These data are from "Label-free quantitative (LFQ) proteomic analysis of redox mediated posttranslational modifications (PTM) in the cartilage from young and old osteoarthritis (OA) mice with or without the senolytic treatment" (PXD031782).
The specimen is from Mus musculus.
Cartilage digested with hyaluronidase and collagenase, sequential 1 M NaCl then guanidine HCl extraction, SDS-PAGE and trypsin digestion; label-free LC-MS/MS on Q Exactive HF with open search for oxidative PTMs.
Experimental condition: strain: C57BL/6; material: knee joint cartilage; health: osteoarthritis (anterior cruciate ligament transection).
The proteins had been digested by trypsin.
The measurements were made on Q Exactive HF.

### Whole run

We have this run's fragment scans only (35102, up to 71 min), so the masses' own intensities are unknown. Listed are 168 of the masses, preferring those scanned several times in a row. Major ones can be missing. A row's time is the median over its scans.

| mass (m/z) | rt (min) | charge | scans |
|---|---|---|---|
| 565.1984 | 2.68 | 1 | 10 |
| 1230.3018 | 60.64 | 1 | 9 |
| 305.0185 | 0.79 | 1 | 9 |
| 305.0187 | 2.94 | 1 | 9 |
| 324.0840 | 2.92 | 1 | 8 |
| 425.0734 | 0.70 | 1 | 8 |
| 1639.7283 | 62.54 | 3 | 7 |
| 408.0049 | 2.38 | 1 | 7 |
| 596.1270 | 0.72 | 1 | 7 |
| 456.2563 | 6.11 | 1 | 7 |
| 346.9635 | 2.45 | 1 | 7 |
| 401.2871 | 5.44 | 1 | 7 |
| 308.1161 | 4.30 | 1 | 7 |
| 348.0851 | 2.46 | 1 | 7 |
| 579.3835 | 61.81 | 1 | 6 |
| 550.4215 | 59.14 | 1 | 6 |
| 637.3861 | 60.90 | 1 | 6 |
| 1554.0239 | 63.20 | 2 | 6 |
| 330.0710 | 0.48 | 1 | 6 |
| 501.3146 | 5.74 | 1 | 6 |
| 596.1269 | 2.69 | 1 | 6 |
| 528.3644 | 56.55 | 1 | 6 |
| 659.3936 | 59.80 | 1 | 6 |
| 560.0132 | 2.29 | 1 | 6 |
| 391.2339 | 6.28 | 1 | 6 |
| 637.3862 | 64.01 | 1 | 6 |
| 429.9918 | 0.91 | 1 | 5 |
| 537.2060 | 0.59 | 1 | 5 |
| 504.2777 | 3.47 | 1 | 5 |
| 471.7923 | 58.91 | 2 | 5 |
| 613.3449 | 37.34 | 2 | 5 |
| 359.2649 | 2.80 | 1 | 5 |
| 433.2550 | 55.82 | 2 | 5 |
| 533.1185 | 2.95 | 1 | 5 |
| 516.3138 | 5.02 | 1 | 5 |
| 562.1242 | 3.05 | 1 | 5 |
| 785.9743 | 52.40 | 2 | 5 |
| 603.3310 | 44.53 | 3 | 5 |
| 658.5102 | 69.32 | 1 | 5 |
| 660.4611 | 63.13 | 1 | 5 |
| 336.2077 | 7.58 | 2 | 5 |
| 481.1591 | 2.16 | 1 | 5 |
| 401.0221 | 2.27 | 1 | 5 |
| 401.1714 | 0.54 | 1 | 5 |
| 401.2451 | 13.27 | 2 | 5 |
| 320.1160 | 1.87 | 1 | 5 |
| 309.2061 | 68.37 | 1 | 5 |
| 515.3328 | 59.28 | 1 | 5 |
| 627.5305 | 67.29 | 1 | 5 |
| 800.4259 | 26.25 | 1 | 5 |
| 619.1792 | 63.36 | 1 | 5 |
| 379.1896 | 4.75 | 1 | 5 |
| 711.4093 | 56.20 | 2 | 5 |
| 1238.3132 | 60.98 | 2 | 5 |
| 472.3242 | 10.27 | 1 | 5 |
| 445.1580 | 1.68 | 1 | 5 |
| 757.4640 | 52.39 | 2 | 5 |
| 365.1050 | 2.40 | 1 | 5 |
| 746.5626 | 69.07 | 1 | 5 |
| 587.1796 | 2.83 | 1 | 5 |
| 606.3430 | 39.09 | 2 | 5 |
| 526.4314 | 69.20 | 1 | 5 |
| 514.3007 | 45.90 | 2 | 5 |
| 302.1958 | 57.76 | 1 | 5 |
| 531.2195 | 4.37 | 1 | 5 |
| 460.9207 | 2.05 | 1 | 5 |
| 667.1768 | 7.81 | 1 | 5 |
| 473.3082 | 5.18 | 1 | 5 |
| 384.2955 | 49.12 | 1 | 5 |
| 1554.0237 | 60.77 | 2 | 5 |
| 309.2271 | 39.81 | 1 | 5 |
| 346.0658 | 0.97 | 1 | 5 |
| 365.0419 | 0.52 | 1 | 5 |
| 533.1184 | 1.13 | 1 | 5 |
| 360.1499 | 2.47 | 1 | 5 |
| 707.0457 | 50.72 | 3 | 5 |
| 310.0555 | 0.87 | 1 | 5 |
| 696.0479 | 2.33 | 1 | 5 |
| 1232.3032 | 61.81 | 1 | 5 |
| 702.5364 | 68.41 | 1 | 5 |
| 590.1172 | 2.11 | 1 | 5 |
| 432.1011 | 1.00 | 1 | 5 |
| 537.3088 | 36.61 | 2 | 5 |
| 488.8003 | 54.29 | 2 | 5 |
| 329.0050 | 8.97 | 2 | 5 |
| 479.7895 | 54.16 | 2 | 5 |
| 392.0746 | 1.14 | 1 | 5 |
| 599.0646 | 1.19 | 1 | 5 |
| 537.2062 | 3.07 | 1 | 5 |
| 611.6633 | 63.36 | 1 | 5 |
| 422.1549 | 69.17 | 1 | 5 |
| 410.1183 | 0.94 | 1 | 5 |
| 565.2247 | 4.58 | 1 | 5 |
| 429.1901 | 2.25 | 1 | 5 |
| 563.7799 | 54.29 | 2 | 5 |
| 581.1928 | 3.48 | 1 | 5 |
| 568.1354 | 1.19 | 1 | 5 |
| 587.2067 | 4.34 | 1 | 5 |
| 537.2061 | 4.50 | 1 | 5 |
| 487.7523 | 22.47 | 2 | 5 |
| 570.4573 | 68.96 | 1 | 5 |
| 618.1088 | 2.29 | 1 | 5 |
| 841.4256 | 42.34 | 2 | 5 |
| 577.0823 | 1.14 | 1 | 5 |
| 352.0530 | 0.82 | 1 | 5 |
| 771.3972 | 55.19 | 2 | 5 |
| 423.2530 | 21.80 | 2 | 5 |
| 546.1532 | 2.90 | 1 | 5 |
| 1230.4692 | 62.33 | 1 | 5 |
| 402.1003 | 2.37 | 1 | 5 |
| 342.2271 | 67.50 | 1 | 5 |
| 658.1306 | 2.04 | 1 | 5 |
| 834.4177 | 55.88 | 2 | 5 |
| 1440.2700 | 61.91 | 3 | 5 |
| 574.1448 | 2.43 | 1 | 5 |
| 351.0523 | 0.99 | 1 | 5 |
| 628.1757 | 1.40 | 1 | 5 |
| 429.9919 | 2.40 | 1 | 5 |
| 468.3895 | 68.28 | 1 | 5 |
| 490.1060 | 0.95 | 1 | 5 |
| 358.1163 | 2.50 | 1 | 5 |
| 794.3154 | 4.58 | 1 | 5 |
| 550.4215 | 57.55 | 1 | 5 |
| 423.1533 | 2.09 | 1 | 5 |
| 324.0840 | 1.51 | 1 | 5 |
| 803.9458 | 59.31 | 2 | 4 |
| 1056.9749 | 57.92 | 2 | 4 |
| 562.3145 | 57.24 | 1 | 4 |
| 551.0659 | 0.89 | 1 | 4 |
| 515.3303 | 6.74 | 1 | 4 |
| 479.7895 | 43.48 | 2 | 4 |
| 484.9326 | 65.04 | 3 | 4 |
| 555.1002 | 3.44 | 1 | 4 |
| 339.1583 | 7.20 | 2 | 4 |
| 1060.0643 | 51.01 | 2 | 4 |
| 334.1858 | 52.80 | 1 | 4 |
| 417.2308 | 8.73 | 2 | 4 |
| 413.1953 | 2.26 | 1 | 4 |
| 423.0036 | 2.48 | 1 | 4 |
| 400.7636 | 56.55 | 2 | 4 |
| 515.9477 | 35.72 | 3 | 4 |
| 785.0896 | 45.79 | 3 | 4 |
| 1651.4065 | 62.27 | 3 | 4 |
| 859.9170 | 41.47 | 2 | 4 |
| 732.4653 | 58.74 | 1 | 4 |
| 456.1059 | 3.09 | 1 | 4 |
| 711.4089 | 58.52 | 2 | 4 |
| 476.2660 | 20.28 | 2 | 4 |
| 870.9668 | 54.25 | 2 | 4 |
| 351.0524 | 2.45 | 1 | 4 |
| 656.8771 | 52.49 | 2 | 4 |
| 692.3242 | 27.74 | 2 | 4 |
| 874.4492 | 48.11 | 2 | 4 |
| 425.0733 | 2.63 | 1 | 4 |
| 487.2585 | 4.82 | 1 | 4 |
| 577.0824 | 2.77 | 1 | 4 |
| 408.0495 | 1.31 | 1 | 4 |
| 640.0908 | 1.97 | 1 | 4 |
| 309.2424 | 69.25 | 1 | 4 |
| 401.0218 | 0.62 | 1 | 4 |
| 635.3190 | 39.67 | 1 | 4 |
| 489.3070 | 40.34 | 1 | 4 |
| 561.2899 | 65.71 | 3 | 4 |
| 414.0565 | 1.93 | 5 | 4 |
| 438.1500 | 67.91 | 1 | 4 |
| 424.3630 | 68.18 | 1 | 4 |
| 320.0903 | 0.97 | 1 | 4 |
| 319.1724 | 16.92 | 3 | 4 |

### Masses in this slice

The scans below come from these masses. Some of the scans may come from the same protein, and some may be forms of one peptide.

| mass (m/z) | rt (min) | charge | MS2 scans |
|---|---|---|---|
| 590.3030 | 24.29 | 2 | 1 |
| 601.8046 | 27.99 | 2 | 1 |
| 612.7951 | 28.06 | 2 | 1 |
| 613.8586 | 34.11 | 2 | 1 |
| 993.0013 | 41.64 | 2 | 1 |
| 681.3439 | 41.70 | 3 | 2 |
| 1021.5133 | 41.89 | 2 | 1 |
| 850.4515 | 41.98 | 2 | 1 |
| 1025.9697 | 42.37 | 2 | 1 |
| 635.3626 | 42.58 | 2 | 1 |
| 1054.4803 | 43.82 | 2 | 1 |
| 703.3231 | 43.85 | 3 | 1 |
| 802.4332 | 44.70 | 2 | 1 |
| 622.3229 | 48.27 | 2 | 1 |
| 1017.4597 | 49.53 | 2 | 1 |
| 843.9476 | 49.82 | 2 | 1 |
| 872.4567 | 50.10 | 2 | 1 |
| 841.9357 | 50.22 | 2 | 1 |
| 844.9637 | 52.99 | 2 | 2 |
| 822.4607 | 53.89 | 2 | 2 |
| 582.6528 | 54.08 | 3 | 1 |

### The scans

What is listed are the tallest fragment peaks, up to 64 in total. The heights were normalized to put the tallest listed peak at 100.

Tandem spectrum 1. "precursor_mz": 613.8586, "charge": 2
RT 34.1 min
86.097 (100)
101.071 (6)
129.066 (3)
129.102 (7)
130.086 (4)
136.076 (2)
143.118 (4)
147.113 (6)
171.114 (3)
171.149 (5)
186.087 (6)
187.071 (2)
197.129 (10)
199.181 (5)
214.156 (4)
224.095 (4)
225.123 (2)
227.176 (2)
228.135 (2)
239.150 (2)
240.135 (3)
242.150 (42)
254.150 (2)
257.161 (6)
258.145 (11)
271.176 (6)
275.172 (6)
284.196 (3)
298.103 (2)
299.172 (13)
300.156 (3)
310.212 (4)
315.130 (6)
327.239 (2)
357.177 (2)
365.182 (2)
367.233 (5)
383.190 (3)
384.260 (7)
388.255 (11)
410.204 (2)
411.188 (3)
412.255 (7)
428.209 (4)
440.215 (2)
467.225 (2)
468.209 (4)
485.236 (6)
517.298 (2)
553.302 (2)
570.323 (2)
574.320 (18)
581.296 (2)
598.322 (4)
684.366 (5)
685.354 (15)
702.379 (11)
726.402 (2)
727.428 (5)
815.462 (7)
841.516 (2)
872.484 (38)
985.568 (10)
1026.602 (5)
Peak identities:
y(1)	147.113
y(2)	275.172
y(3)	388.255
y(4)	517.298
y(5)	574.320
y(6)	702.379
y(7)	815.462
y(8)	872.484
y(9)	985.568
b(2)	129.066
b(3)	242.150
b(5)	412.255
y(1)-18	129.102
y(1)-17	130.086
y(2)-18	257.161
y(2)-17	258.145
y(6)-18	684.366
y(6)-17	685.354
a(2)	101.071
a(3)	214.156
a(5)	384.260
int. LG-28	143.118
int. LG	171.114
int. QG	186.087
int. GE	187.071
int. IL-28	199.181
int. IL	227.176
int. ILG	284.196
int. GIQ	299.172
int. GEI	300.156
int. QGE	315.130
Imm-L/I	86.097
Best candidate: GAILGIQGEIQK [very strong]
From: Alpha-actinin-3 (Actn3, O88990)

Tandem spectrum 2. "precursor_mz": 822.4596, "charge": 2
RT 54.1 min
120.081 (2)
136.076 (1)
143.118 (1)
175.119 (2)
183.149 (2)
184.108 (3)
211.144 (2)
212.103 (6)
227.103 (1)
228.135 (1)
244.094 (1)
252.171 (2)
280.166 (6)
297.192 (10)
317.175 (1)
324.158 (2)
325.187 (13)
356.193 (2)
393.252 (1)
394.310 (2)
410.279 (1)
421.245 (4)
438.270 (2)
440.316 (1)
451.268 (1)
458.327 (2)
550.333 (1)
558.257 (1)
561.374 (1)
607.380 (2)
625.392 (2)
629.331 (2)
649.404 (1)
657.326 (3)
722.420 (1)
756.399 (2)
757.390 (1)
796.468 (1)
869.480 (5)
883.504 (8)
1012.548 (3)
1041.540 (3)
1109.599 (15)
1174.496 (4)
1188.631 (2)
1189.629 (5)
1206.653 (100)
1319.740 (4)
Peak identities:
y(1)	175.119
y(3)	451.268
y(4)	550.333
y(5)	649.404
y(6)	796.468
y(7)	883.504
y(8)	1012.548
y(9)	1109.599
y(10)	1206.653
y(11)	1319.740
b(2)	212.103
b(3)	325.187
b(4)	438.270
y(10)-17	1189.629
a(2)	184.108
a(3)	297.192
a(4)	410.279
int. PI-28	183.149
int. PI	211.144
int. PE	227.103
int. PPE	324.158
int. PPESF	558.257
int. PPESFV	657.326
Imm-F	120.081
Imm-Y	136.076
Best candidate: [Carbamidomethyl]-GPILPPESFVVLYR [moderate]
From: Procollagen C-endopeptidase enhancer 1 (Pcolce, Q61398), if the peptide is right

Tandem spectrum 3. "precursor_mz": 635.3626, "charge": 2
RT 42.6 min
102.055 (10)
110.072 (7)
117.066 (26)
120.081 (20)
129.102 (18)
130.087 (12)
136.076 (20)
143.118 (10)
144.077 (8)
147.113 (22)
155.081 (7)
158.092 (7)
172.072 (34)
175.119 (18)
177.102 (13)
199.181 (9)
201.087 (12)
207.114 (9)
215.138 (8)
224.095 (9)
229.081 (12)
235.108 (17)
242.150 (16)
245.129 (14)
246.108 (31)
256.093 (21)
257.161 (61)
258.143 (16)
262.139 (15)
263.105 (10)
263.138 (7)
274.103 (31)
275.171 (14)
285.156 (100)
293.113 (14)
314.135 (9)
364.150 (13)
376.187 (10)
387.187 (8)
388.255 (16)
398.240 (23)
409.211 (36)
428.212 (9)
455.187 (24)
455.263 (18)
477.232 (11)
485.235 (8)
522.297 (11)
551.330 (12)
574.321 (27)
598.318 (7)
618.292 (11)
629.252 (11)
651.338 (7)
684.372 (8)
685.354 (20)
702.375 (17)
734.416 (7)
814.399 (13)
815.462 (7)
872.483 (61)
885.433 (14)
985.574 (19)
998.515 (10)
Compared with scan 1, the neutral mass is about 43.01 Da heavier. Shared peaks include that scan's y(1), y(2), y(3), y(5), y(6), y(7), y(8) and y(9). Shifted by that mass: scan 1's b(2) to 172.072, b(3) to 285.156, b(5) to 455.263.
Peak identities:
y(1)	147.113
y(2)	275.171
y(3)	388.255
y(5)	574.321
y(6)	702.375
y(7)	815.462
y(8)	872.483
y(9)	985.574
b(2)	172.072
b(3)	285.156
b(4)	398.240
b(5)	455.263
y(1)-18	129.102
y(1)-17	130.087
y(2)-17	258.143
y(6)-18	684.372
y(6)-17	685.354
a(2)	144.077
a(3)	257.161
int. IQ	242.150
int. IQGE	428.212
Imm-E	102.055
Best candidate: [Carbamyl]-GAILGIQGEIQK [strong]
From: Alpha-actinin-3 (Actn3, O88990)

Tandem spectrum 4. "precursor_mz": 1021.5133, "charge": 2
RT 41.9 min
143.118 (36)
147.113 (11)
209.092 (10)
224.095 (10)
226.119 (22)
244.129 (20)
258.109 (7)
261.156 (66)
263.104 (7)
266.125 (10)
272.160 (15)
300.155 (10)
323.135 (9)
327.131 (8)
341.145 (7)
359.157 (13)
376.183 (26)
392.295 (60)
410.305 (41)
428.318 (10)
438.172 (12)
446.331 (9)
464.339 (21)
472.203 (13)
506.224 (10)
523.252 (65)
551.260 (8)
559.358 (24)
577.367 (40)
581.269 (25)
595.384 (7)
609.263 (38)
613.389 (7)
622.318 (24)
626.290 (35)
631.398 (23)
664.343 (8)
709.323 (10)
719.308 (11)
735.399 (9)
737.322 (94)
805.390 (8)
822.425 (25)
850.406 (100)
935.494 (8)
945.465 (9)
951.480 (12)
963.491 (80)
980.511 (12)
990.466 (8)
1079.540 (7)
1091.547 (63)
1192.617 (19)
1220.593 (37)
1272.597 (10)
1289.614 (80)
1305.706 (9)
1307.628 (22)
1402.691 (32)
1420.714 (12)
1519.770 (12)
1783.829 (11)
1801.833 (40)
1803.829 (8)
Peak identities:
y(1)	147.113
y(2)	261.156
y(3)	376.183
y(4)	523.252
y(5)	622.318
y(6)	735.399
y(8)	951.480
y(9)	1079.540
y(10)	1192.617
y(11)	1305.706
b(2)	300.155
b(4)	472.203
b(5)	609.263
b(6)	737.322
b(7)	850.406
b(8)	963.491
b(9)	1091.547
b(10)	1220.593
b(11)	1307.628
b(12)	1420.714
b(13)	1519.770
y(2)-17	244.129
y(3)-17	359.157
y(4)-17	506.224
b(6)-18	719.308
b(11)-18	1289.614
b(12)-18	1402.691
a(1)	143.118
a(2)	272.160
a(5)	581.269
a(6)	709.323
a(8)	935.494
int. QE	258.109
int. FD	263.104
int. HQ	266.125
int. GDHQ	438.172
Best candidate: [Carbamidomethyl]-LEGDHQLLQESLVFDNK [moderate]
From: Alpha-actinin-3 (Actn3, O88990), if the peptide is right

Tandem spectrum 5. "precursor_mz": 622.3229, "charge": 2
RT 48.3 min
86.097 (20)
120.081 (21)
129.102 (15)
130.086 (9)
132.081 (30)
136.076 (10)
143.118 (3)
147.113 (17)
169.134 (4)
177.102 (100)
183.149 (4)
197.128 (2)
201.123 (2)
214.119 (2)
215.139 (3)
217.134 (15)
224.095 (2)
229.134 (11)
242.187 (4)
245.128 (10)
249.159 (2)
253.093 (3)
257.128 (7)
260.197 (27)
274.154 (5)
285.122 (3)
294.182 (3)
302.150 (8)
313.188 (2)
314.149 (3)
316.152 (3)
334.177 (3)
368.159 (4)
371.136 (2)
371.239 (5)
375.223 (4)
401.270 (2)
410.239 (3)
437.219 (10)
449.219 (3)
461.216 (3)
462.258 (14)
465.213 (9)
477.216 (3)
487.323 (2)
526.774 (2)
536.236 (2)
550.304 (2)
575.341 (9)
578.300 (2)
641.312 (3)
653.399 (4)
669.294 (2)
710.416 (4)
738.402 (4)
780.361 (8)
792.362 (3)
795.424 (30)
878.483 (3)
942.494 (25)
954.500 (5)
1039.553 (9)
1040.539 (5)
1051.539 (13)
Peak identities:
y(1)	147.113
y(2)	260.197
y(3)	375.223
y(4)	462.258
y(5)	575.341
y(6)	738.402
y(7)	795.424
y(8)	942.494
y(9)	1039.553
b(2)	302.150
b(3)	449.219
y(1)-18	129.102
y(1)-17	130.086
y(2)-18	242.187
a(1)	177.102
a(2)	274.154
int. IS	201.123
int. PF-28	217.134
int. PF	245.128
int. ISD	316.152
int. GYI	334.177
int. FGY	368.159
int. PFGY	465.213
int. PFGYI	578.300
Imm-L/I	86.097
Imm-F	120.081
Imm-Y	136.076
Best candidate: [Carbamidomethyl]-FPFGYISDLK [strong]
From: Leukocyte elastase inhibitor A (Serpinb1a, Q9D154) (or a close relative)

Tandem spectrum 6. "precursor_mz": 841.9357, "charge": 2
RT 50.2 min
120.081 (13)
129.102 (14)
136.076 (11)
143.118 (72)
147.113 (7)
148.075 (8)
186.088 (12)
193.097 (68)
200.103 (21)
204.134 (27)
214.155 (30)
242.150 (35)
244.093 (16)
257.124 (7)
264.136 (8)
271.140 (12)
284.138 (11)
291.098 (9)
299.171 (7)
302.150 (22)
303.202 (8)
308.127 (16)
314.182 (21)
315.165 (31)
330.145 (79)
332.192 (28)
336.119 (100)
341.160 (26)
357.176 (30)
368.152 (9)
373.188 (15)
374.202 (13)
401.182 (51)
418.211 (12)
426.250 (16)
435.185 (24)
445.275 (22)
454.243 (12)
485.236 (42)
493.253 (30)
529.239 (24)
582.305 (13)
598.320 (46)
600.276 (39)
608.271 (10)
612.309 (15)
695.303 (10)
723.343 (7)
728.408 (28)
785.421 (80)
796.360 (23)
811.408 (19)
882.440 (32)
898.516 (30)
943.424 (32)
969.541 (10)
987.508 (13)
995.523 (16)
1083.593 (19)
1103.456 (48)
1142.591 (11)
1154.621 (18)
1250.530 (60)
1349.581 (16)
Peak identities:
y(1)	147.113
y(2)	204.134
y(3)	332.192
y(4)	445.275
y(6)	728.408
y(8)	898.516
y(9)	969.541
y(10)	1083.593
y(11)	1154.621
b(3)	330.145
b(4)	401.182
b(5)	529.239
b(6)	600.276
y(1)-18	129.102
y(3)-18	314.182
y(3)-17	315.165
a(3)	302.150
a(4)	373.188
int. AIG	242.150
int. ANA	257.124
int. AAQ	271.140
int. NAI	299.171
int. GPW	341.160
int. IGPW	454.243
int. PWIQG	582.305
Imm-F	120.081
Best candidate: [Gln->pyro-Glu]-QFAAQANAIGPWIQGK [very strong]
From: Alpha-actinin-3 (Actn3, O88990)

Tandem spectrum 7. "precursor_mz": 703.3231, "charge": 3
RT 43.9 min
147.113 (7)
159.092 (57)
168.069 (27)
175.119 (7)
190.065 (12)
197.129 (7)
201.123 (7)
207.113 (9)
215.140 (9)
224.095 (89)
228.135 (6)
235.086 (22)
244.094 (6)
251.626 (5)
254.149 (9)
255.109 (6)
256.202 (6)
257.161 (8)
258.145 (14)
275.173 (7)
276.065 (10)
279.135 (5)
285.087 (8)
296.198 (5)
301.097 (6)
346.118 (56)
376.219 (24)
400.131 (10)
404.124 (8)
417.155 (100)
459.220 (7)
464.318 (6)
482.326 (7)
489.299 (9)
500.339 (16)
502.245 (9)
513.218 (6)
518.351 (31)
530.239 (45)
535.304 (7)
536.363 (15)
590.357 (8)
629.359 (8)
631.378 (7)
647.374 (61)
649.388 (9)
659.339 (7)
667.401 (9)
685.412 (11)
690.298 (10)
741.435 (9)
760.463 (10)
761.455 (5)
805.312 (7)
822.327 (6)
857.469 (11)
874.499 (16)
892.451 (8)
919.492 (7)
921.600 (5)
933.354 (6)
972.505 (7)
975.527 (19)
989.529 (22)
Peak identities:
y(1)	147.113
y(2)	275.173
y(3)	376.219
y(4)	489.299
y(5)	590.357
y(6)	647.374
y(7)	760.463
y(8)	874.499
y(9)	989.529
b(2)	346.118
b(3)	417.155
b(4)	530.239
b(7)	933.354
y(2)-18	257.161
y(2)-17	258.145
y(6)-18	629.359
y(8)-17	857.469
y(9)-17	972.505
b(3)-17	400.131
b(4)-17	513.218
a(1)	190.065
a(4)	502.245
int. TL-18	197.129
int. TL	215.140
int. NL	228.135
int. DQ	244.094
int. C[Carbamidomethyl]D	276.065
int. C[Carbamidomethyl]DQ	404.124
Imm-W	159.092
Best candidate: [Carbamidomethyl]-C[Carbamidomethyl]QAIC[Carbamidomethyl]DQWDNLGTLTQK [moderate]
From: Alpha-actinin-3 (Actn3, O88990), if the peptide is right

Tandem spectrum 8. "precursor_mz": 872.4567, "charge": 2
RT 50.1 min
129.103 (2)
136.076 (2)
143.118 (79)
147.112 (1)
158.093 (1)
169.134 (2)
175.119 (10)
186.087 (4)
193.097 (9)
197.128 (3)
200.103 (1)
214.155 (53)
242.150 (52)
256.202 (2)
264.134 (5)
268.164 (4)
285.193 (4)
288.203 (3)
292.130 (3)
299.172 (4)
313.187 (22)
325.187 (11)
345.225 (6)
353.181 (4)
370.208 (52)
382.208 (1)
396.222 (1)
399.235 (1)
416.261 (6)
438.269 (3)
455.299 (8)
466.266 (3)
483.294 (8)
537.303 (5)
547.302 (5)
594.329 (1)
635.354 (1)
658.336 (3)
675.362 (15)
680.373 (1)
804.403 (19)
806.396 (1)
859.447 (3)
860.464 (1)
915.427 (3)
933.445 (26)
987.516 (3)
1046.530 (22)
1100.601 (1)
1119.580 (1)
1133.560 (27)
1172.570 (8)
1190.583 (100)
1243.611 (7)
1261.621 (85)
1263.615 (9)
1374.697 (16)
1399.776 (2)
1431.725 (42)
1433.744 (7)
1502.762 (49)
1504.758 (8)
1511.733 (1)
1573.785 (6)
Peak identities:
y(1)	175.119
y(2)	288.203
y(3)	345.225
y(4)	416.261
y(5)	547.302
y(6)	675.362
y(7)	804.403
y(8)	933.445
y(9)	1046.530
y(10)	1133.560
y(11)	1190.583
y(12)	1261.621
y(13)	1374.697
y(14)	1431.725
y(15)	1502.762
b(2)	242.150
b(3)	313.187
b(4)	370.208
b(5)	483.294
y(1)-17	158.093
y(4)-17	399.235
y(6)-17	658.336
y(8)-18	915.427
y(11)-18	1172.570
y(12)-18	1243.611
b(8)-18	680.373
a(1)	143.118
a(2)	214.155
a(3)	285.193
a(5)	455.299
int. AAG	200.103
int. GLAG	299.172
Best candidate: [Carbamidomethyl]-LAAGLAGSLEEQMAGLR [weak]
From: Alpha-actinin-3 (Actn3, O88990), if the peptide is right

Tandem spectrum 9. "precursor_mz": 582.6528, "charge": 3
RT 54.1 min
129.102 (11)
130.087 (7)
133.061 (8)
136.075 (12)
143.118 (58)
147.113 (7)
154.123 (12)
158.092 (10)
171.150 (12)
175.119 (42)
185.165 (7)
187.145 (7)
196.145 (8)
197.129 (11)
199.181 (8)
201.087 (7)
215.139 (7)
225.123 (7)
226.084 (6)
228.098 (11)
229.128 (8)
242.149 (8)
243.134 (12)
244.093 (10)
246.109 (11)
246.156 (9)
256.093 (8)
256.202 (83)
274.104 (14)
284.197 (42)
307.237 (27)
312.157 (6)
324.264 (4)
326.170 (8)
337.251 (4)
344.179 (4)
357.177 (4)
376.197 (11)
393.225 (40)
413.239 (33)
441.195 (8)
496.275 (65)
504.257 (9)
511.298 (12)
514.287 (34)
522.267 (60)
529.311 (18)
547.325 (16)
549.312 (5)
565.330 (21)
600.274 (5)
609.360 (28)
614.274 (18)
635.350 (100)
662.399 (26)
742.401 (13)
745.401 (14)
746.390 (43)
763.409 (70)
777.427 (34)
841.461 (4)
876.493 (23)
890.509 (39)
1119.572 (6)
Peak identities:
y(1)	175.119
y(2)	246.156
y(3)	393.225
y(4)	522.267
y(5)	635.350
y(6)	763.409
y(7)	876.493
y(9)	1119.572
b(2)	284.197
b(3)	413.239
b(4)	514.287
b(6)	742.401
y(1)-17	158.092
y(2)-17	229.128
y(3)-17	376.197
y(4)-18	504.257
y(6)-18	745.401
y(6)-17	746.390
b(4)-18	496.275
b(5)-18	609.360
a(1)	143.118
a(2)	256.202
int. TI-28	187.145
int. TI-18	197.129
int. TI	215.139
int. LE-18	225.123
int. QL	242.149
int. LE	243.134
int. DQ	244.093
int. LET-18	326.170
int. LET	344.179
int. IDQ	357.177
Best candidate: [Carbamidomethyl]-LLETIDQLQLEFAR [moderate]
From: Alpha-actinin-3 (Actn3, O88990), if the peptide is right

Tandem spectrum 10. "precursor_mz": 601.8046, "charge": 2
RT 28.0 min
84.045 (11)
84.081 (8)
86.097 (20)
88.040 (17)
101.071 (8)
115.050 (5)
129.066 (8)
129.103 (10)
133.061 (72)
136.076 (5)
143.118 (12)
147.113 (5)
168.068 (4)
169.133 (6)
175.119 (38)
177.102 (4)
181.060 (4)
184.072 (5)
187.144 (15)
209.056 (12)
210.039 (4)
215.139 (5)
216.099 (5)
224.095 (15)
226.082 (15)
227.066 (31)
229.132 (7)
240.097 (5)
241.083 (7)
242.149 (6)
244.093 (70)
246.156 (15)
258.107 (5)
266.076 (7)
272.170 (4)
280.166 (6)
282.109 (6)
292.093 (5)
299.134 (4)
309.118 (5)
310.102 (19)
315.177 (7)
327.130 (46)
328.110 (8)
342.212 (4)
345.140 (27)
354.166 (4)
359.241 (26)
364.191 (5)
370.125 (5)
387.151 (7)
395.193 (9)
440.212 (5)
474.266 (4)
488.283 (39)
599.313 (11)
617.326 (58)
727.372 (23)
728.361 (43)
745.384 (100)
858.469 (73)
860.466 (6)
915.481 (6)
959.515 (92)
Peak identities:
y(1)	175.119
y(2)	246.156
y(3)	359.241
y(4)	488.283
y(5)	617.326
y(6)	745.384
y(7)	858.469
y(8)	959.515
b(2)	244.093
b(3)	345.140
y(2)-17	229.132
y(3)-17	342.212
y(5)-18	599.313
y(6)-18	727.372
y(6)-17	728.361
y(6)-18(2+)	364.191
b(2)-18	226.082
b(2)-17	227.066
b(3)-18	327.130
b(3)-17	328.110
b(4)-18	440.212
a(1)	88.040
a(2)	216.099
int. TL-28	187.144
int. TL	215.139
int. QE-18	240.097
int. LQ	242.149
int. QE	258.107
int. QEE	387.151
Imm-E-18	84.045
Imm-L/I	86.097
Imm-Q	101.071
Best candidate: DQTLQEELAR [very strong]
From: Alpha-actinin-3 (Actn3, O88990)

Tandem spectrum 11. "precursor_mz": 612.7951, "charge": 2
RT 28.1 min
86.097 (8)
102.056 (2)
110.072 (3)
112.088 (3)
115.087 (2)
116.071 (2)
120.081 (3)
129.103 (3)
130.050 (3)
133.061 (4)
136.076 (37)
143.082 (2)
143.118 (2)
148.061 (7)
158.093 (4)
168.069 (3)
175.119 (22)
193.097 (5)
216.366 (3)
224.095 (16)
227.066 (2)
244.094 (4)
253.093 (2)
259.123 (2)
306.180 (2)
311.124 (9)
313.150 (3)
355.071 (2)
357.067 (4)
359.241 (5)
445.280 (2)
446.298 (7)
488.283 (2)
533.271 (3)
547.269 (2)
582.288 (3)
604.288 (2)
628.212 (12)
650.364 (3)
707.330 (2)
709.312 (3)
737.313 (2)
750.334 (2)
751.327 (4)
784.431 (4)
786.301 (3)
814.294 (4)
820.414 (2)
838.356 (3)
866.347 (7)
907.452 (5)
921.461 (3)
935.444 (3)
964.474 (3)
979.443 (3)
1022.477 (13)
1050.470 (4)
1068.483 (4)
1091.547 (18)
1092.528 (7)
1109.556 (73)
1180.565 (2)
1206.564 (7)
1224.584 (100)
Against scan 10, this peptide measures about 21.98 Da heavier. Shared peaks include that scan's b(2), y(1), y(3) and y(4).
Peak identities:
y(1)	175.119
y(3)	359.241
y(4)	488.283
y(9)	1109.556
b(2)	244.094
b(6)	737.313
b(7)	866.347
b(8)	979.443
b(9)	1050.470
y(1)-17	158.093
y(6)-17	750.334
y(8)-17	964.474
y(9)-18	1091.547
y(9)-17	1092.528
b(2)-17	227.066
a(6)	709.312
a(7)	838.356
a(9)	1022.477
precursor-17(2+)	604.288
precursor	1224.584
Imm-L/I	86.097
Imm-E	102.056
Imm-R-17	112.088
Best candidate: DQTLQEELAR + a sodium ion in place of a proton (+21.982 Da) (site open) [strong]
From: Alpha-actinin-3 (Actn3, O88990)

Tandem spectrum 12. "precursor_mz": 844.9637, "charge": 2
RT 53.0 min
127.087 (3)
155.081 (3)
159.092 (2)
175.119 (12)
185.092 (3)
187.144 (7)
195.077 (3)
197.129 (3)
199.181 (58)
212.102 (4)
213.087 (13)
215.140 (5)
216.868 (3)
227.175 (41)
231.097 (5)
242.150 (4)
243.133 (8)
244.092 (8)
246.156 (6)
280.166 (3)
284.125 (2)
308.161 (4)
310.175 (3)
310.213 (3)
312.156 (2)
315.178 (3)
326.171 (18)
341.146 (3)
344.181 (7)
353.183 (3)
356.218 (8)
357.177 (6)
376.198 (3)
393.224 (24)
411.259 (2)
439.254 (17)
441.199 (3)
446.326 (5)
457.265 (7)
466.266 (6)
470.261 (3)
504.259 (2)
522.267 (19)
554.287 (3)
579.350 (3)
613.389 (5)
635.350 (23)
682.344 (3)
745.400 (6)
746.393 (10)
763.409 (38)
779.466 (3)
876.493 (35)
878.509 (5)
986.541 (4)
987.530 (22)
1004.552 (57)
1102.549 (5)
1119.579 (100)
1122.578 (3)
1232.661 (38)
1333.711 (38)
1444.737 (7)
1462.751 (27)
Peak identities:
y(1)	175.119
y(2)	246.156
y(3)	393.224
y(4)	522.267
y(5)	635.350
y(6)	763.409
y(7)	876.493
y(8)	1004.552
y(9)	1119.579
y(10)	1232.661
y(11)	1333.711
y(12)	1462.751
b(2)	227.175
b(3)	356.218
b(4)	457.265
y(3)-17	376.198
y(4)-18	504.259
y(6)-18	745.400
y(8)-18	986.541
y(8)-17	987.530
y(9)-17	1102.549
y(12)-18	1444.737
b(4)-18	439.254
a(2)	199.181
int. TI-28	187.144
int. TI-18	197.129
int. ET-18	213.087
int. TI	215.140
int. ET	231.097
int. QL	242.150
int. LE	243.133
int. DQ	244.092
int. LET-18	326.171
int. LET	344.181
int. IDQ	357.177
int. IDQL	470.261
Best candidate: LLETIDQLQLEFAR [very strong]
From: Alpha-actinin-3 (Actn3, O88990)

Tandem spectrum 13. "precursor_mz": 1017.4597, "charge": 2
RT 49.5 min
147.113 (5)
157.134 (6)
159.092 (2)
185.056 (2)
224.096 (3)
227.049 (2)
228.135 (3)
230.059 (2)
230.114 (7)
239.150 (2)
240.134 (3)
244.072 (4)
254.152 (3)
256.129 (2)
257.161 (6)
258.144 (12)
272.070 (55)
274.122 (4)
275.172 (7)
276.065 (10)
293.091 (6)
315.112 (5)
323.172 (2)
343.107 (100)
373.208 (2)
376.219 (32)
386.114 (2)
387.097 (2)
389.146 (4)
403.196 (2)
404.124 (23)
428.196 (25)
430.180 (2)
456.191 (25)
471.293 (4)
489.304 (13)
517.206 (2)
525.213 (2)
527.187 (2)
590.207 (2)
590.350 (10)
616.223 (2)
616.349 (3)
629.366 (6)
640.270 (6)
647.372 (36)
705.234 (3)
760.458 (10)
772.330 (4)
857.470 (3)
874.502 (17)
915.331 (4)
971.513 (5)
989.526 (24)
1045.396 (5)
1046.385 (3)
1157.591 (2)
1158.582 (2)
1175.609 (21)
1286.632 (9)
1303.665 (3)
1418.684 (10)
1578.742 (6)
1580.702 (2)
Peak identities:
y(1)	147.113
y(2)	275.172
y(3)	376.219
y(4)	489.304
y(5)	590.350
y(6)	647.372
y(7)	760.458
y(8)	874.502
y(9)	989.526
y(10)	1175.609
y(11)	1303.665
y(12)	1418.684
b(2)	272.070
b(3)	343.107
b(4)	456.191
b(5)	616.223
b(8)	1045.396
y(2)-18	257.161
y(2)-17	258.144
y(4)-18	471.293
y(6)-18	629.366
y(8)-17	857.470
y(9)-18	971.513
y(10)-18	1157.591
y(10)-17	1158.582
y(11)-17	1286.632
a(2)	244.072
a(3)	315.112
a(4)	428.196
int. NL	228.135
int. TQ	230.114
int. IC[Carbamidomethyl]	274.122
int. C[Carbamidomethyl]D	276.065
int. GTLT	373.208
int. IC[Carbamidomethyl]D	389.146
int. C[Carbamidomethyl]DQ	404.124
int. IC[Carbamidomethyl]DQ	517.206
int. C[Carbamidomethyl]DQW	590.207
Imm-W	159.092
Best candidate: C[Carbamidomethyl]Q[Ammonia-loss]AIC[Carbamidomethyl]DQWDNLGTLTQK [moderate]
From: Alpha-actinin-3 (Actn3, O88990), if the peptide is right

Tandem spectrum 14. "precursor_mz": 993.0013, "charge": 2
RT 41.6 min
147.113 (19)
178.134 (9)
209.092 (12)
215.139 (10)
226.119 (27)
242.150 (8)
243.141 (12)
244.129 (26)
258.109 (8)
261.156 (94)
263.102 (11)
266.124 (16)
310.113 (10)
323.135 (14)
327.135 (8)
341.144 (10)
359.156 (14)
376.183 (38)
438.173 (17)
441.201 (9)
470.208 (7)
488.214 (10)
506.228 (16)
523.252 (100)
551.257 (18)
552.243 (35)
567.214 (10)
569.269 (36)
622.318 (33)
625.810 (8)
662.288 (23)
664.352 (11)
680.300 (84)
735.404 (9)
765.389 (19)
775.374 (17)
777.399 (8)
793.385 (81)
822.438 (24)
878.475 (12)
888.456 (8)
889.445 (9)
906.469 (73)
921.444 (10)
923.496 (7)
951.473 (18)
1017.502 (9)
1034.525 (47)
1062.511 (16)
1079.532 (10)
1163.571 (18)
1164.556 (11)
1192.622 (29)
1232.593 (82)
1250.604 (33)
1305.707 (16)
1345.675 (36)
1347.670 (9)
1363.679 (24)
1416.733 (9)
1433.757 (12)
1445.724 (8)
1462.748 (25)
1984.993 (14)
Peak identities:
y(1)	147.113
y(2)	261.156
y(3)	376.183
y(4)	523.252
y(5)	622.318
y(6)	735.404
y(7)	822.438
y(8)	951.473
y(9)	1079.532
y(10)	1192.622
y(11)	1305.707
y(12)	1433.757
b(5)	552.243
b(6)	680.300
b(7)	793.385
b(8)	906.469
b(9)	1034.525
b(10)	1163.571
b(11)	1250.604
b(11)(2+)	625.810
b(12)	1363.679
b(13)	1462.748
y(2)-17	244.129
y(3)-17	359.156
y(4)-17	506.228
y(9)-17	1062.511
y(12)-17	1416.733
y(13)-17(2+)	777.399
b(6)-18	662.288
b(7)-18	775.374
b(8)-18	888.456
b(8)-17	889.445
b(9)-17	1017.502
b(11)-18	1232.593
b(12)-18	1345.675
b(13)-17	1445.724
a(2)	215.139
a(7)	765.389
a(8)	878.475
precursor	1984.993
int. QL	242.150
int. QE	258.109
int. FD	263.102
int. HQ	266.124
int. GDH	310.113
int. GDHQ	438.173
Best candidate: LEGDHQLLQESLVFDNK [very strong]
From: Alpha-actinin-3 (Actn3, O88990)

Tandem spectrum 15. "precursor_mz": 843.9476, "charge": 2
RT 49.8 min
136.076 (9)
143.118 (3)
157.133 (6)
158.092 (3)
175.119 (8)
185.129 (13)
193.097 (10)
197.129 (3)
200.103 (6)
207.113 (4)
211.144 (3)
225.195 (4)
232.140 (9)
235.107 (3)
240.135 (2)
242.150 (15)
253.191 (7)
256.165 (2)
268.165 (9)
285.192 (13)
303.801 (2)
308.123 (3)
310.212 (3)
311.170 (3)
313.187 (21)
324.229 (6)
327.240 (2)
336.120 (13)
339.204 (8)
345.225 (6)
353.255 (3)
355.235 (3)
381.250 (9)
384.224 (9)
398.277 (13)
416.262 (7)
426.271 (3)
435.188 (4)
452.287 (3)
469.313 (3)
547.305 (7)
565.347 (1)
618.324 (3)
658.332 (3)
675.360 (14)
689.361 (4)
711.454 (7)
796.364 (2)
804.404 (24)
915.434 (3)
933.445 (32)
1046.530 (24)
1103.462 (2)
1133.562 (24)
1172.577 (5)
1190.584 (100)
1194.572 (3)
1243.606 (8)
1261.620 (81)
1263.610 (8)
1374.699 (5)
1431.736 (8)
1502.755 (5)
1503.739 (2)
Peak identities:
y(1)	175.119
y(3)	345.225
y(4)	416.262
y(5)	547.305
y(6)	675.360
y(7)	804.404
y(8)	933.445
y(9)	1046.530
y(10)	1133.562
y(11)	1190.584
y(12)	1261.620
y(13)	1374.699
y(14)	1431.736
y(15)	1502.755
b(2)	185.129
b(3)	256.165
b(4)	313.187
b(5)	426.271
y(1)-17	158.092
y(6)-17	658.332
y(8)-18	915.434
y(11)-18	1172.577
y(12)-18	1243.606
a(2)	157.133
a(4)	285.192
a(5)	398.277
int. AAG	200.103
int. AGL	242.150
Best candidate: LAAGLAGSLEEQMAGLR [very strong]
From: Alpha-actinin-3 (Actn3, O88990)

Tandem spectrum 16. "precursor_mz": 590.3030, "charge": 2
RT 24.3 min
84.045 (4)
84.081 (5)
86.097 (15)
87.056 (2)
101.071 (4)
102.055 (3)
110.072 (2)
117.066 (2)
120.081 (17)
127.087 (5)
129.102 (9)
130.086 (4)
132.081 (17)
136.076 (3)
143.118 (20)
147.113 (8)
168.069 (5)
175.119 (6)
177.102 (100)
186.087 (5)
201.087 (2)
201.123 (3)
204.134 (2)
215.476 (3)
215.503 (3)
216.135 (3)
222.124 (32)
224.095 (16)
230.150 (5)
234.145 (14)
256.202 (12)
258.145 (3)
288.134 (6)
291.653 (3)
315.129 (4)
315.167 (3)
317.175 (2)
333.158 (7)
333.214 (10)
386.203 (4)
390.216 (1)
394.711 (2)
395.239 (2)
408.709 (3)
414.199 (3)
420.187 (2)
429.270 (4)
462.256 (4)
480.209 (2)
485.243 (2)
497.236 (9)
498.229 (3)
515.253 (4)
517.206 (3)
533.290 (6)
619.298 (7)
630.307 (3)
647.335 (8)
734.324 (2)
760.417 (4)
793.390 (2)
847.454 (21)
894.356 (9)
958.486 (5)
Peak identities:
y(1)	147.113
y(2)	234.145
y(3)	333.214
y(4)	462.256
y(5)	533.290
y(6)	647.335
y(7)	760.417
y(8)	847.454
b(2)	333.158
b(3)	420.187
y(1)-18	129.102
y(1)-17	130.086
y(2)-18	216.135
y(5)-18(2+)	258.145
y(6)-17	630.307
y(6)-18(2+)	315.167
y(9)-17	958.486
a(1)	177.102
int. NA	186.087
int. AE	201.087
int. SL	201.123
int. NAE	315.129
int. SLNA	386.203
int. NAEV	414.199
Imm-E-18	84.045
Imm-K-17	84.081
Imm-L/I	86.097
Imm-N	87.056
Imm-Q	101.071
Imm-E	102.055
Imm-F	120.081
Best candidate: [Carbamidomethyl]-FQSLNAEVSK [moderate]
From: Leukocyte elastase inhibitor A (Serpinb1a, Q9D154), if the peptide is right

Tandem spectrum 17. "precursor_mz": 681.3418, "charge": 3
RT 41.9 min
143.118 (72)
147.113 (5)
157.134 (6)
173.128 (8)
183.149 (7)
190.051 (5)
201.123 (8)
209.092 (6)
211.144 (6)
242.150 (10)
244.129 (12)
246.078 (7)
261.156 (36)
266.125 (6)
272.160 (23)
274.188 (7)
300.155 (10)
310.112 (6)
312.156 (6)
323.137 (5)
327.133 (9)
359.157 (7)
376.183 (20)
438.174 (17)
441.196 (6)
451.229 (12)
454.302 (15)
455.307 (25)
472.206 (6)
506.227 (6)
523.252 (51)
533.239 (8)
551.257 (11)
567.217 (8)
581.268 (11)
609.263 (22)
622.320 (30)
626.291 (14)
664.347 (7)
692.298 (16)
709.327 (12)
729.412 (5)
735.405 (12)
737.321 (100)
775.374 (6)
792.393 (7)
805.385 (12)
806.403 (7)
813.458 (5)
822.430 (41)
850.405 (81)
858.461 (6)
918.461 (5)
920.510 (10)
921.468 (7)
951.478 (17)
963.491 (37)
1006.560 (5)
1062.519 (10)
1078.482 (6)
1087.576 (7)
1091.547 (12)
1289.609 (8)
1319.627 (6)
Compared with scan 14, the neutral mass is about 57.02 Da heavier. The peaks in common include that scan's y(1), y(2), y(3), y(4), y(5), y(6), y(7) and y(8). Moved by the same mass: that scan's b(5) to 609.263, b(6) to 737.321, b(7) to 850.405, b(8) to 963.491, b(9) to 1091.547.
Peak identities:
y(1)	147.113
y(2)	261.156
y(3)	376.183
y(4)	523.252
y(5)	622.320
y(6)	735.405
y(7)	822.430
y(8)	951.478
b(2)	300.155
b(4)	472.206
b(5)	609.263
b(6)	737.321
b(7)	850.405
b(8)	963.491
b(9)	1091.547
y(2)-17	244.129
y(3)-17	359.157
y(4)-17	506.227
y(9)-17	1062.519
b(11)-18	1289.609
a(1)	143.118
a(2)	272.160
a(5)	581.268
a(6)	709.327
int. SL-28	173.128
int. SL	201.123
int. QL	242.150
int. HQ	266.125
int. GDH	310.112
int. GDHQ	438.174
Best candidate: [Carbamidomethyl]-LEGDHQLLQESLVFDNK [moderate]
From: Alpha-actinin-3 (Actn3, O88990), if the peptide is right

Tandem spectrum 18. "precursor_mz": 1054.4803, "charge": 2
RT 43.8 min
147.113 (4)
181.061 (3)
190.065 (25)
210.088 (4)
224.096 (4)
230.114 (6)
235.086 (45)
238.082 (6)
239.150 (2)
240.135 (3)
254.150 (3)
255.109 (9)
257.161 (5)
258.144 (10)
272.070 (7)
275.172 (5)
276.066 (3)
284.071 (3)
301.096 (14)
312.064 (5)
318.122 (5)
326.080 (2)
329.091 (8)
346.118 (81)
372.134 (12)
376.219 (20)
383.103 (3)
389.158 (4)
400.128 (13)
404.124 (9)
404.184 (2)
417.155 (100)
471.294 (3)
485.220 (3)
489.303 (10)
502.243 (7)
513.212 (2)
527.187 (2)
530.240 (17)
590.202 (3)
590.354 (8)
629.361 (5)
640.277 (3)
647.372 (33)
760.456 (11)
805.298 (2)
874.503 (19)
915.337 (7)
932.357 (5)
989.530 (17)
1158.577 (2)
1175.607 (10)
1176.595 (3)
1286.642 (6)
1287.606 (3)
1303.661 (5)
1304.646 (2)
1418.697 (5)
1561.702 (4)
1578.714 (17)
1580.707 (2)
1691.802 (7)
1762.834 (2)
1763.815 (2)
Peak identities:
y(1)	147.113
y(2)	275.172
y(3)	376.219
y(4)	489.303
y(5)	590.354
y(6)	647.372
y(7)	760.456
y(8)	874.503
y(9)	989.530
y(10)	1175.607
y(11)	1303.661
y(12)	1418.697
y(13)	1578.714
y(14)	1691.802
y(15)	1762.834
b(2)	346.118
b(3)	417.155
b(4)	530.240
b(6)	805.298
y(2)-18	257.161
y(2)-17	258.144
y(4)-18	471.294
y(6)-18	629.361
y(10)-17	1158.577
y(11)-17	1286.642
y(13)-17	1561.702
b(2)-17	329.091
b(3)-17	400.128
b(4)-17	513.212
b(7)-18	915.337
a(1)	190.065
a(2)	318.122
a(3)	389.158
a(4)	502.243
int. TQ	230.114
int. C[Carbamidomethyl]D	276.066
int. C[Carbamidomethyl]DQ	404.124
int. C[Carbamidomethyl]DQW	590.202
Best candidate: [Carbamidomethyl]-C[Carbamidomethyl]QAIC[Carbamidomethyl]DQWDNLGTLTQK [moderate]
From: Alpha-actinin-3 (Actn3, O88990), if the peptide is right

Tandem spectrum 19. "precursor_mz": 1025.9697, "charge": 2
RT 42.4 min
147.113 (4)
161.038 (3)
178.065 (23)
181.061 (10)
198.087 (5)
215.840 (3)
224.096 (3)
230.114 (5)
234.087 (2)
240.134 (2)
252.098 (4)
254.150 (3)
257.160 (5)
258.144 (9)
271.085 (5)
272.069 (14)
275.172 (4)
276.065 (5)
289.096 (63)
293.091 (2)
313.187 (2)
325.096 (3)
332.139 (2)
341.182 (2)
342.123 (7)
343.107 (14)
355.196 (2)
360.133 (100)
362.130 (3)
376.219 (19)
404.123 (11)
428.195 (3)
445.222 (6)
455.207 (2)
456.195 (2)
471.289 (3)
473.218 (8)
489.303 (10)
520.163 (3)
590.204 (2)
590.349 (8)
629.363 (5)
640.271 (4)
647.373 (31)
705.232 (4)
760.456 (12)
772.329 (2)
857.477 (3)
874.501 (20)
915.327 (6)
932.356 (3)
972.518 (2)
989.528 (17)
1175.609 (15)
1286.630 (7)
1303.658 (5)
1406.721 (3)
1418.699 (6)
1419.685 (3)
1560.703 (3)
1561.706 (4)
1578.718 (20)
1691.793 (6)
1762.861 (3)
Peak identities:
y(1)	147.113
y(2)	275.172
y(3)	376.219
y(4)	489.303
y(5)	590.349
y(6)	647.373
y(7)	760.456
y(8)	874.501
y(9)	989.528
y(10)	1175.609
y(11)	1303.658
y(12)	1418.699
y(13)	1578.718
y(14)	1691.793
b(2)	289.096
b(3)	360.133
b(4)	473.218
y(2)-18	257.160
y(2)-17	258.144
y(4)-18	471.289
y(6)-18	629.363
y(8)-17	857.477
y(11)-17	1286.630
y(13)-18	1560.703
y(13)-17	1561.706
b(2)-18	271.085
b(2)-17	272.069
b(3)-18	342.123
b(3)-17	343.107
b(4)-18	455.207
b(4)-17	456.195
a(3)	332.139
a(4)	445.222
int. TQ	230.114
int. C[Carbamidomethyl]D	276.065
int. QAI	313.187
int. C[Carbamidomethyl]DQ	404.123
int. C[Carbamidomethyl]DQW	590.204
Best candidate: C[Carbamidomethyl]QAIC[Carbamidomethyl]DQWDNLGTLTQK [very strong]
From: Alpha-actinin-3 (Actn3, O88990)

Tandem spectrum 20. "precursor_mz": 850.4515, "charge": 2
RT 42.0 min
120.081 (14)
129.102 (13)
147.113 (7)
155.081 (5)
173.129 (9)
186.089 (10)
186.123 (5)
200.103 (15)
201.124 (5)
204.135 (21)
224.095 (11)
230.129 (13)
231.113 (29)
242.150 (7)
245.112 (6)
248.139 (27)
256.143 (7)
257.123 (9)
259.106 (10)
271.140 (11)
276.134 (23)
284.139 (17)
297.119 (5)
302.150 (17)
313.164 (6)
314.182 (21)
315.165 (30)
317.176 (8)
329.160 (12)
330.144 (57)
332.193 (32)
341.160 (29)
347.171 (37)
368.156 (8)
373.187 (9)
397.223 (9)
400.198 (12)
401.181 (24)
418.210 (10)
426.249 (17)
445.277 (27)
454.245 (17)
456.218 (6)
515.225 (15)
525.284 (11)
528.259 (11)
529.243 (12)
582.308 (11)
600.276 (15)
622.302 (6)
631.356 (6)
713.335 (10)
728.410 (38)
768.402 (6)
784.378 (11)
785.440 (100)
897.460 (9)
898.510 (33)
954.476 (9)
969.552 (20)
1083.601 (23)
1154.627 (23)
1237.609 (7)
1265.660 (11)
Compared with scan 6, this peptide measures about 17.03 Da heavier. Shared peaks include that scan's y(2), y(3), y(4), y(6), y(8), y(9), y(10) and y(11). Shifted by that mass: that scan's b(3) to 347.171, b(4) to 418.210.
Peak identities:
y(1)	147.113
y(2)	204.135
y(3)	332.193
y(4)	445.277
y(5)	631.356
y(6)	728.410
y(8)	898.510
y(9)	969.552
y(10)	1083.601
y(11)	1154.627
b(2)	276.134
b(3)	347.171
b(4)	418.210
y(1)-18	129.102
y(2)-18	186.123
y(3)-18	314.182
y(3)-17	315.165
y(7)-17	768.402
y(12)-17	1265.660
b(2)-17	259.106
b(3)-18	329.160
b(3)-17	330.144
b(4)-18	400.198
b(4)-17	401.181
b(5)-18	528.259
b(5)-17	529.243
b(6)-17	600.276
b(7)-18	713.335
b(8)-18	784.378
b(9)-18	897.460
b(10)-18	954.476
b(12)-18	1237.609
a(2)	248.139
int. GP	155.081
int. AN	186.089
int. AQ	200.103
int. IQ	242.150
int. PW-28	256.143
int. ANA	257.123
int. AAQ	271.140
int. PW	284.139
int. GPW	341.160
int. PWI	397.223
int. IGPW	454.245
int. PWIQ	525.284
int. PWIQG	582.308
Imm-F	120.081
Best candidate: QFAAQANAIGPWIQGK [very strong]
From: Alpha-actinin-3 (Actn3, O88990)

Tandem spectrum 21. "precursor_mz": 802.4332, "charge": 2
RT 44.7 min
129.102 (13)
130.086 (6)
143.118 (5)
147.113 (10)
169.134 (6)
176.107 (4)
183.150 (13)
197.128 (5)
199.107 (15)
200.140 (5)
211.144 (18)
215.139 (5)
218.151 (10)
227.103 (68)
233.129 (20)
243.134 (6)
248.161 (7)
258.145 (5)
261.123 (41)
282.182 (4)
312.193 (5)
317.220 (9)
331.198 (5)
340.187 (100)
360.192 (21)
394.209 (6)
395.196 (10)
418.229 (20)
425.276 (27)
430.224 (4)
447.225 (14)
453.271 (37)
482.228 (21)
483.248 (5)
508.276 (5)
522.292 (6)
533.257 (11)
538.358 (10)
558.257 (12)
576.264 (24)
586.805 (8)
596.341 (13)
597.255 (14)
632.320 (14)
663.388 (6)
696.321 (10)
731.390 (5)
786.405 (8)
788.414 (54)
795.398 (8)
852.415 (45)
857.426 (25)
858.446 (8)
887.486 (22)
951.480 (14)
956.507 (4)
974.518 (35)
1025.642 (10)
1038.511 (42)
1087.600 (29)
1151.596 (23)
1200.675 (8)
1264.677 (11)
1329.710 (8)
Peak identities:
y(1)	147.113
y(2)	248.161
y(3)	395.196
y(4)	482.228
y(5)	597.255
y(6)	696.321
y(7)	795.398
y(8)	852.415
y(9)	951.480
y(10)	1038.511
y(11)	1151.596
y(12)	1264.677
b(2)	211.144
b(3)	340.187
b(4)	453.271
y(1)-18	129.102
y(1)-17	130.086
y(3)-64	331.198
y(4)-64	418.229
y(5)-64	533.257
y(7)-64	731.390
y(8)-64	788.414
y(9)-64	887.486
y(10)-64	974.518
y(11)-64	1087.600
y(12)-64	1200.675
a(2)	183.150
a(3)	312.193
a(4)	425.276
Best candidate: IPELLSVGVVDSM[Oxidation]TK [very strong]
From: Leukocyte elastase inhibitor A (Serpinb1a, Q9D154)

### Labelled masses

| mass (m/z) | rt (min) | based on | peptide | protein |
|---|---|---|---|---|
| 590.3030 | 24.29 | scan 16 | [Carbamidomethyl]-FQSLNAEVSK (uncertain) | Serpinb1a, if the peptide is right |
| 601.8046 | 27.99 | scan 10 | DQTLQEELAR | Actn3 |
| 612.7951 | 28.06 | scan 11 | DQTLQEELAR, carrying a sodium ion in place of a proton (+21.982 Da) at an undetermined site | Actn3 |
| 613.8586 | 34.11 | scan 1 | GAILGIQGEIQK | Actn3 |
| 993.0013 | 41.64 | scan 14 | LEGDHQLLQESLVFDNK | Actn3 |
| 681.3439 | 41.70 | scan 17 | [Carbamidomethyl]-LEGDHQLLQESLVFDNK (uncertain) | Actn3, if the peptide is right |
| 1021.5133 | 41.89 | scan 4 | [Carbamidomethyl]-LEGDHQLLQESLVFDNK (uncertain) | Actn3, if the peptide is right |
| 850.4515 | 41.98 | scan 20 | QFAAQANAIGPWIQGK | Actn3 |
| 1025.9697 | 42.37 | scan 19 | C[Carbamidomethyl]QAIC[Carbamidomethyl]DQWDNLGTLTQK | Actn3 |
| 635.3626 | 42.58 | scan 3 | [Carbamyl]-GAILGIQGEIQK | Actn3 |
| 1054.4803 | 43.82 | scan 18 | [Carbamidomethyl]-C[Carbamidomethyl]QAIC[Carbamidomethyl]DQWDNLGTLTQK (uncertain) | Actn3, if the peptide is right |
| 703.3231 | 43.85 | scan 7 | [Carbamidomethyl]-C[Carbamidomethyl]QAIC[Carbamidomethyl]DQWDNLGTLTQK (uncertain) | Actn3, if the peptide is right |
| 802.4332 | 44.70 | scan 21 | IPELLSVGVVDSM[Oxidation]TK | Serpinb1a |
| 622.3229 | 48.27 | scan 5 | [Carbamidomethyl]-FPFGYISDLK | Serpinb1a (or a close relative) |
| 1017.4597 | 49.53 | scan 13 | C[Carbamidomethyl]Q[Ammonia-loss]AIC[Carbamidomethyl]DQWDNLGTLTQK (uncertain) | Actn3, if the peptide is right |
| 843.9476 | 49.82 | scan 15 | LAAGLAGSLEEQMAGLR | Actn3 |
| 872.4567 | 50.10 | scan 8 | [Carbamidomethyl]-LAAGLAGSLEEQMAGLR (only a guess) | Actn3, if the peptide is right |
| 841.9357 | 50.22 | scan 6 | [Gln->pyro-Glu]-QFAAQANAIGPWIQGK | Actn3 |
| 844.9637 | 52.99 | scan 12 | LLETIDQLQLEFAR | Actn3 |
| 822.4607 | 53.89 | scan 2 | [Carbamidomethyl]-GPILPPESFVVLYR (uncertain) | Pcolce, if the peptide is right |
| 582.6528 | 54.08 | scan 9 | [Carbamidomethyl]-LLETIDQLQLEFAR (uncertain) | Actn3, if the peptide is right |

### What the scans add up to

- Scans 1, 3, 6, 10, 11, 12, 14, 15, 19 and 20: 7 peptides of Alpha-actinin-3 (Actn3, O88990). These scans cover residues 489-505, 516-529, 579-590, 628-637, 647-662, 669-685 and 701-717 of its 900 residues. Scans 4, 7, 8, 9, 13, 17 and 18 may belong here too.
- Scans 5 and 21: 2 peptides of Leukocyte elastase inhibitor A (Serpinb1a, Q9D154). These scans cover residues 144-158 and 204-213 of its 379 residues. 1 of the peptides could also come from a close relative. Scan 16 may belong here too.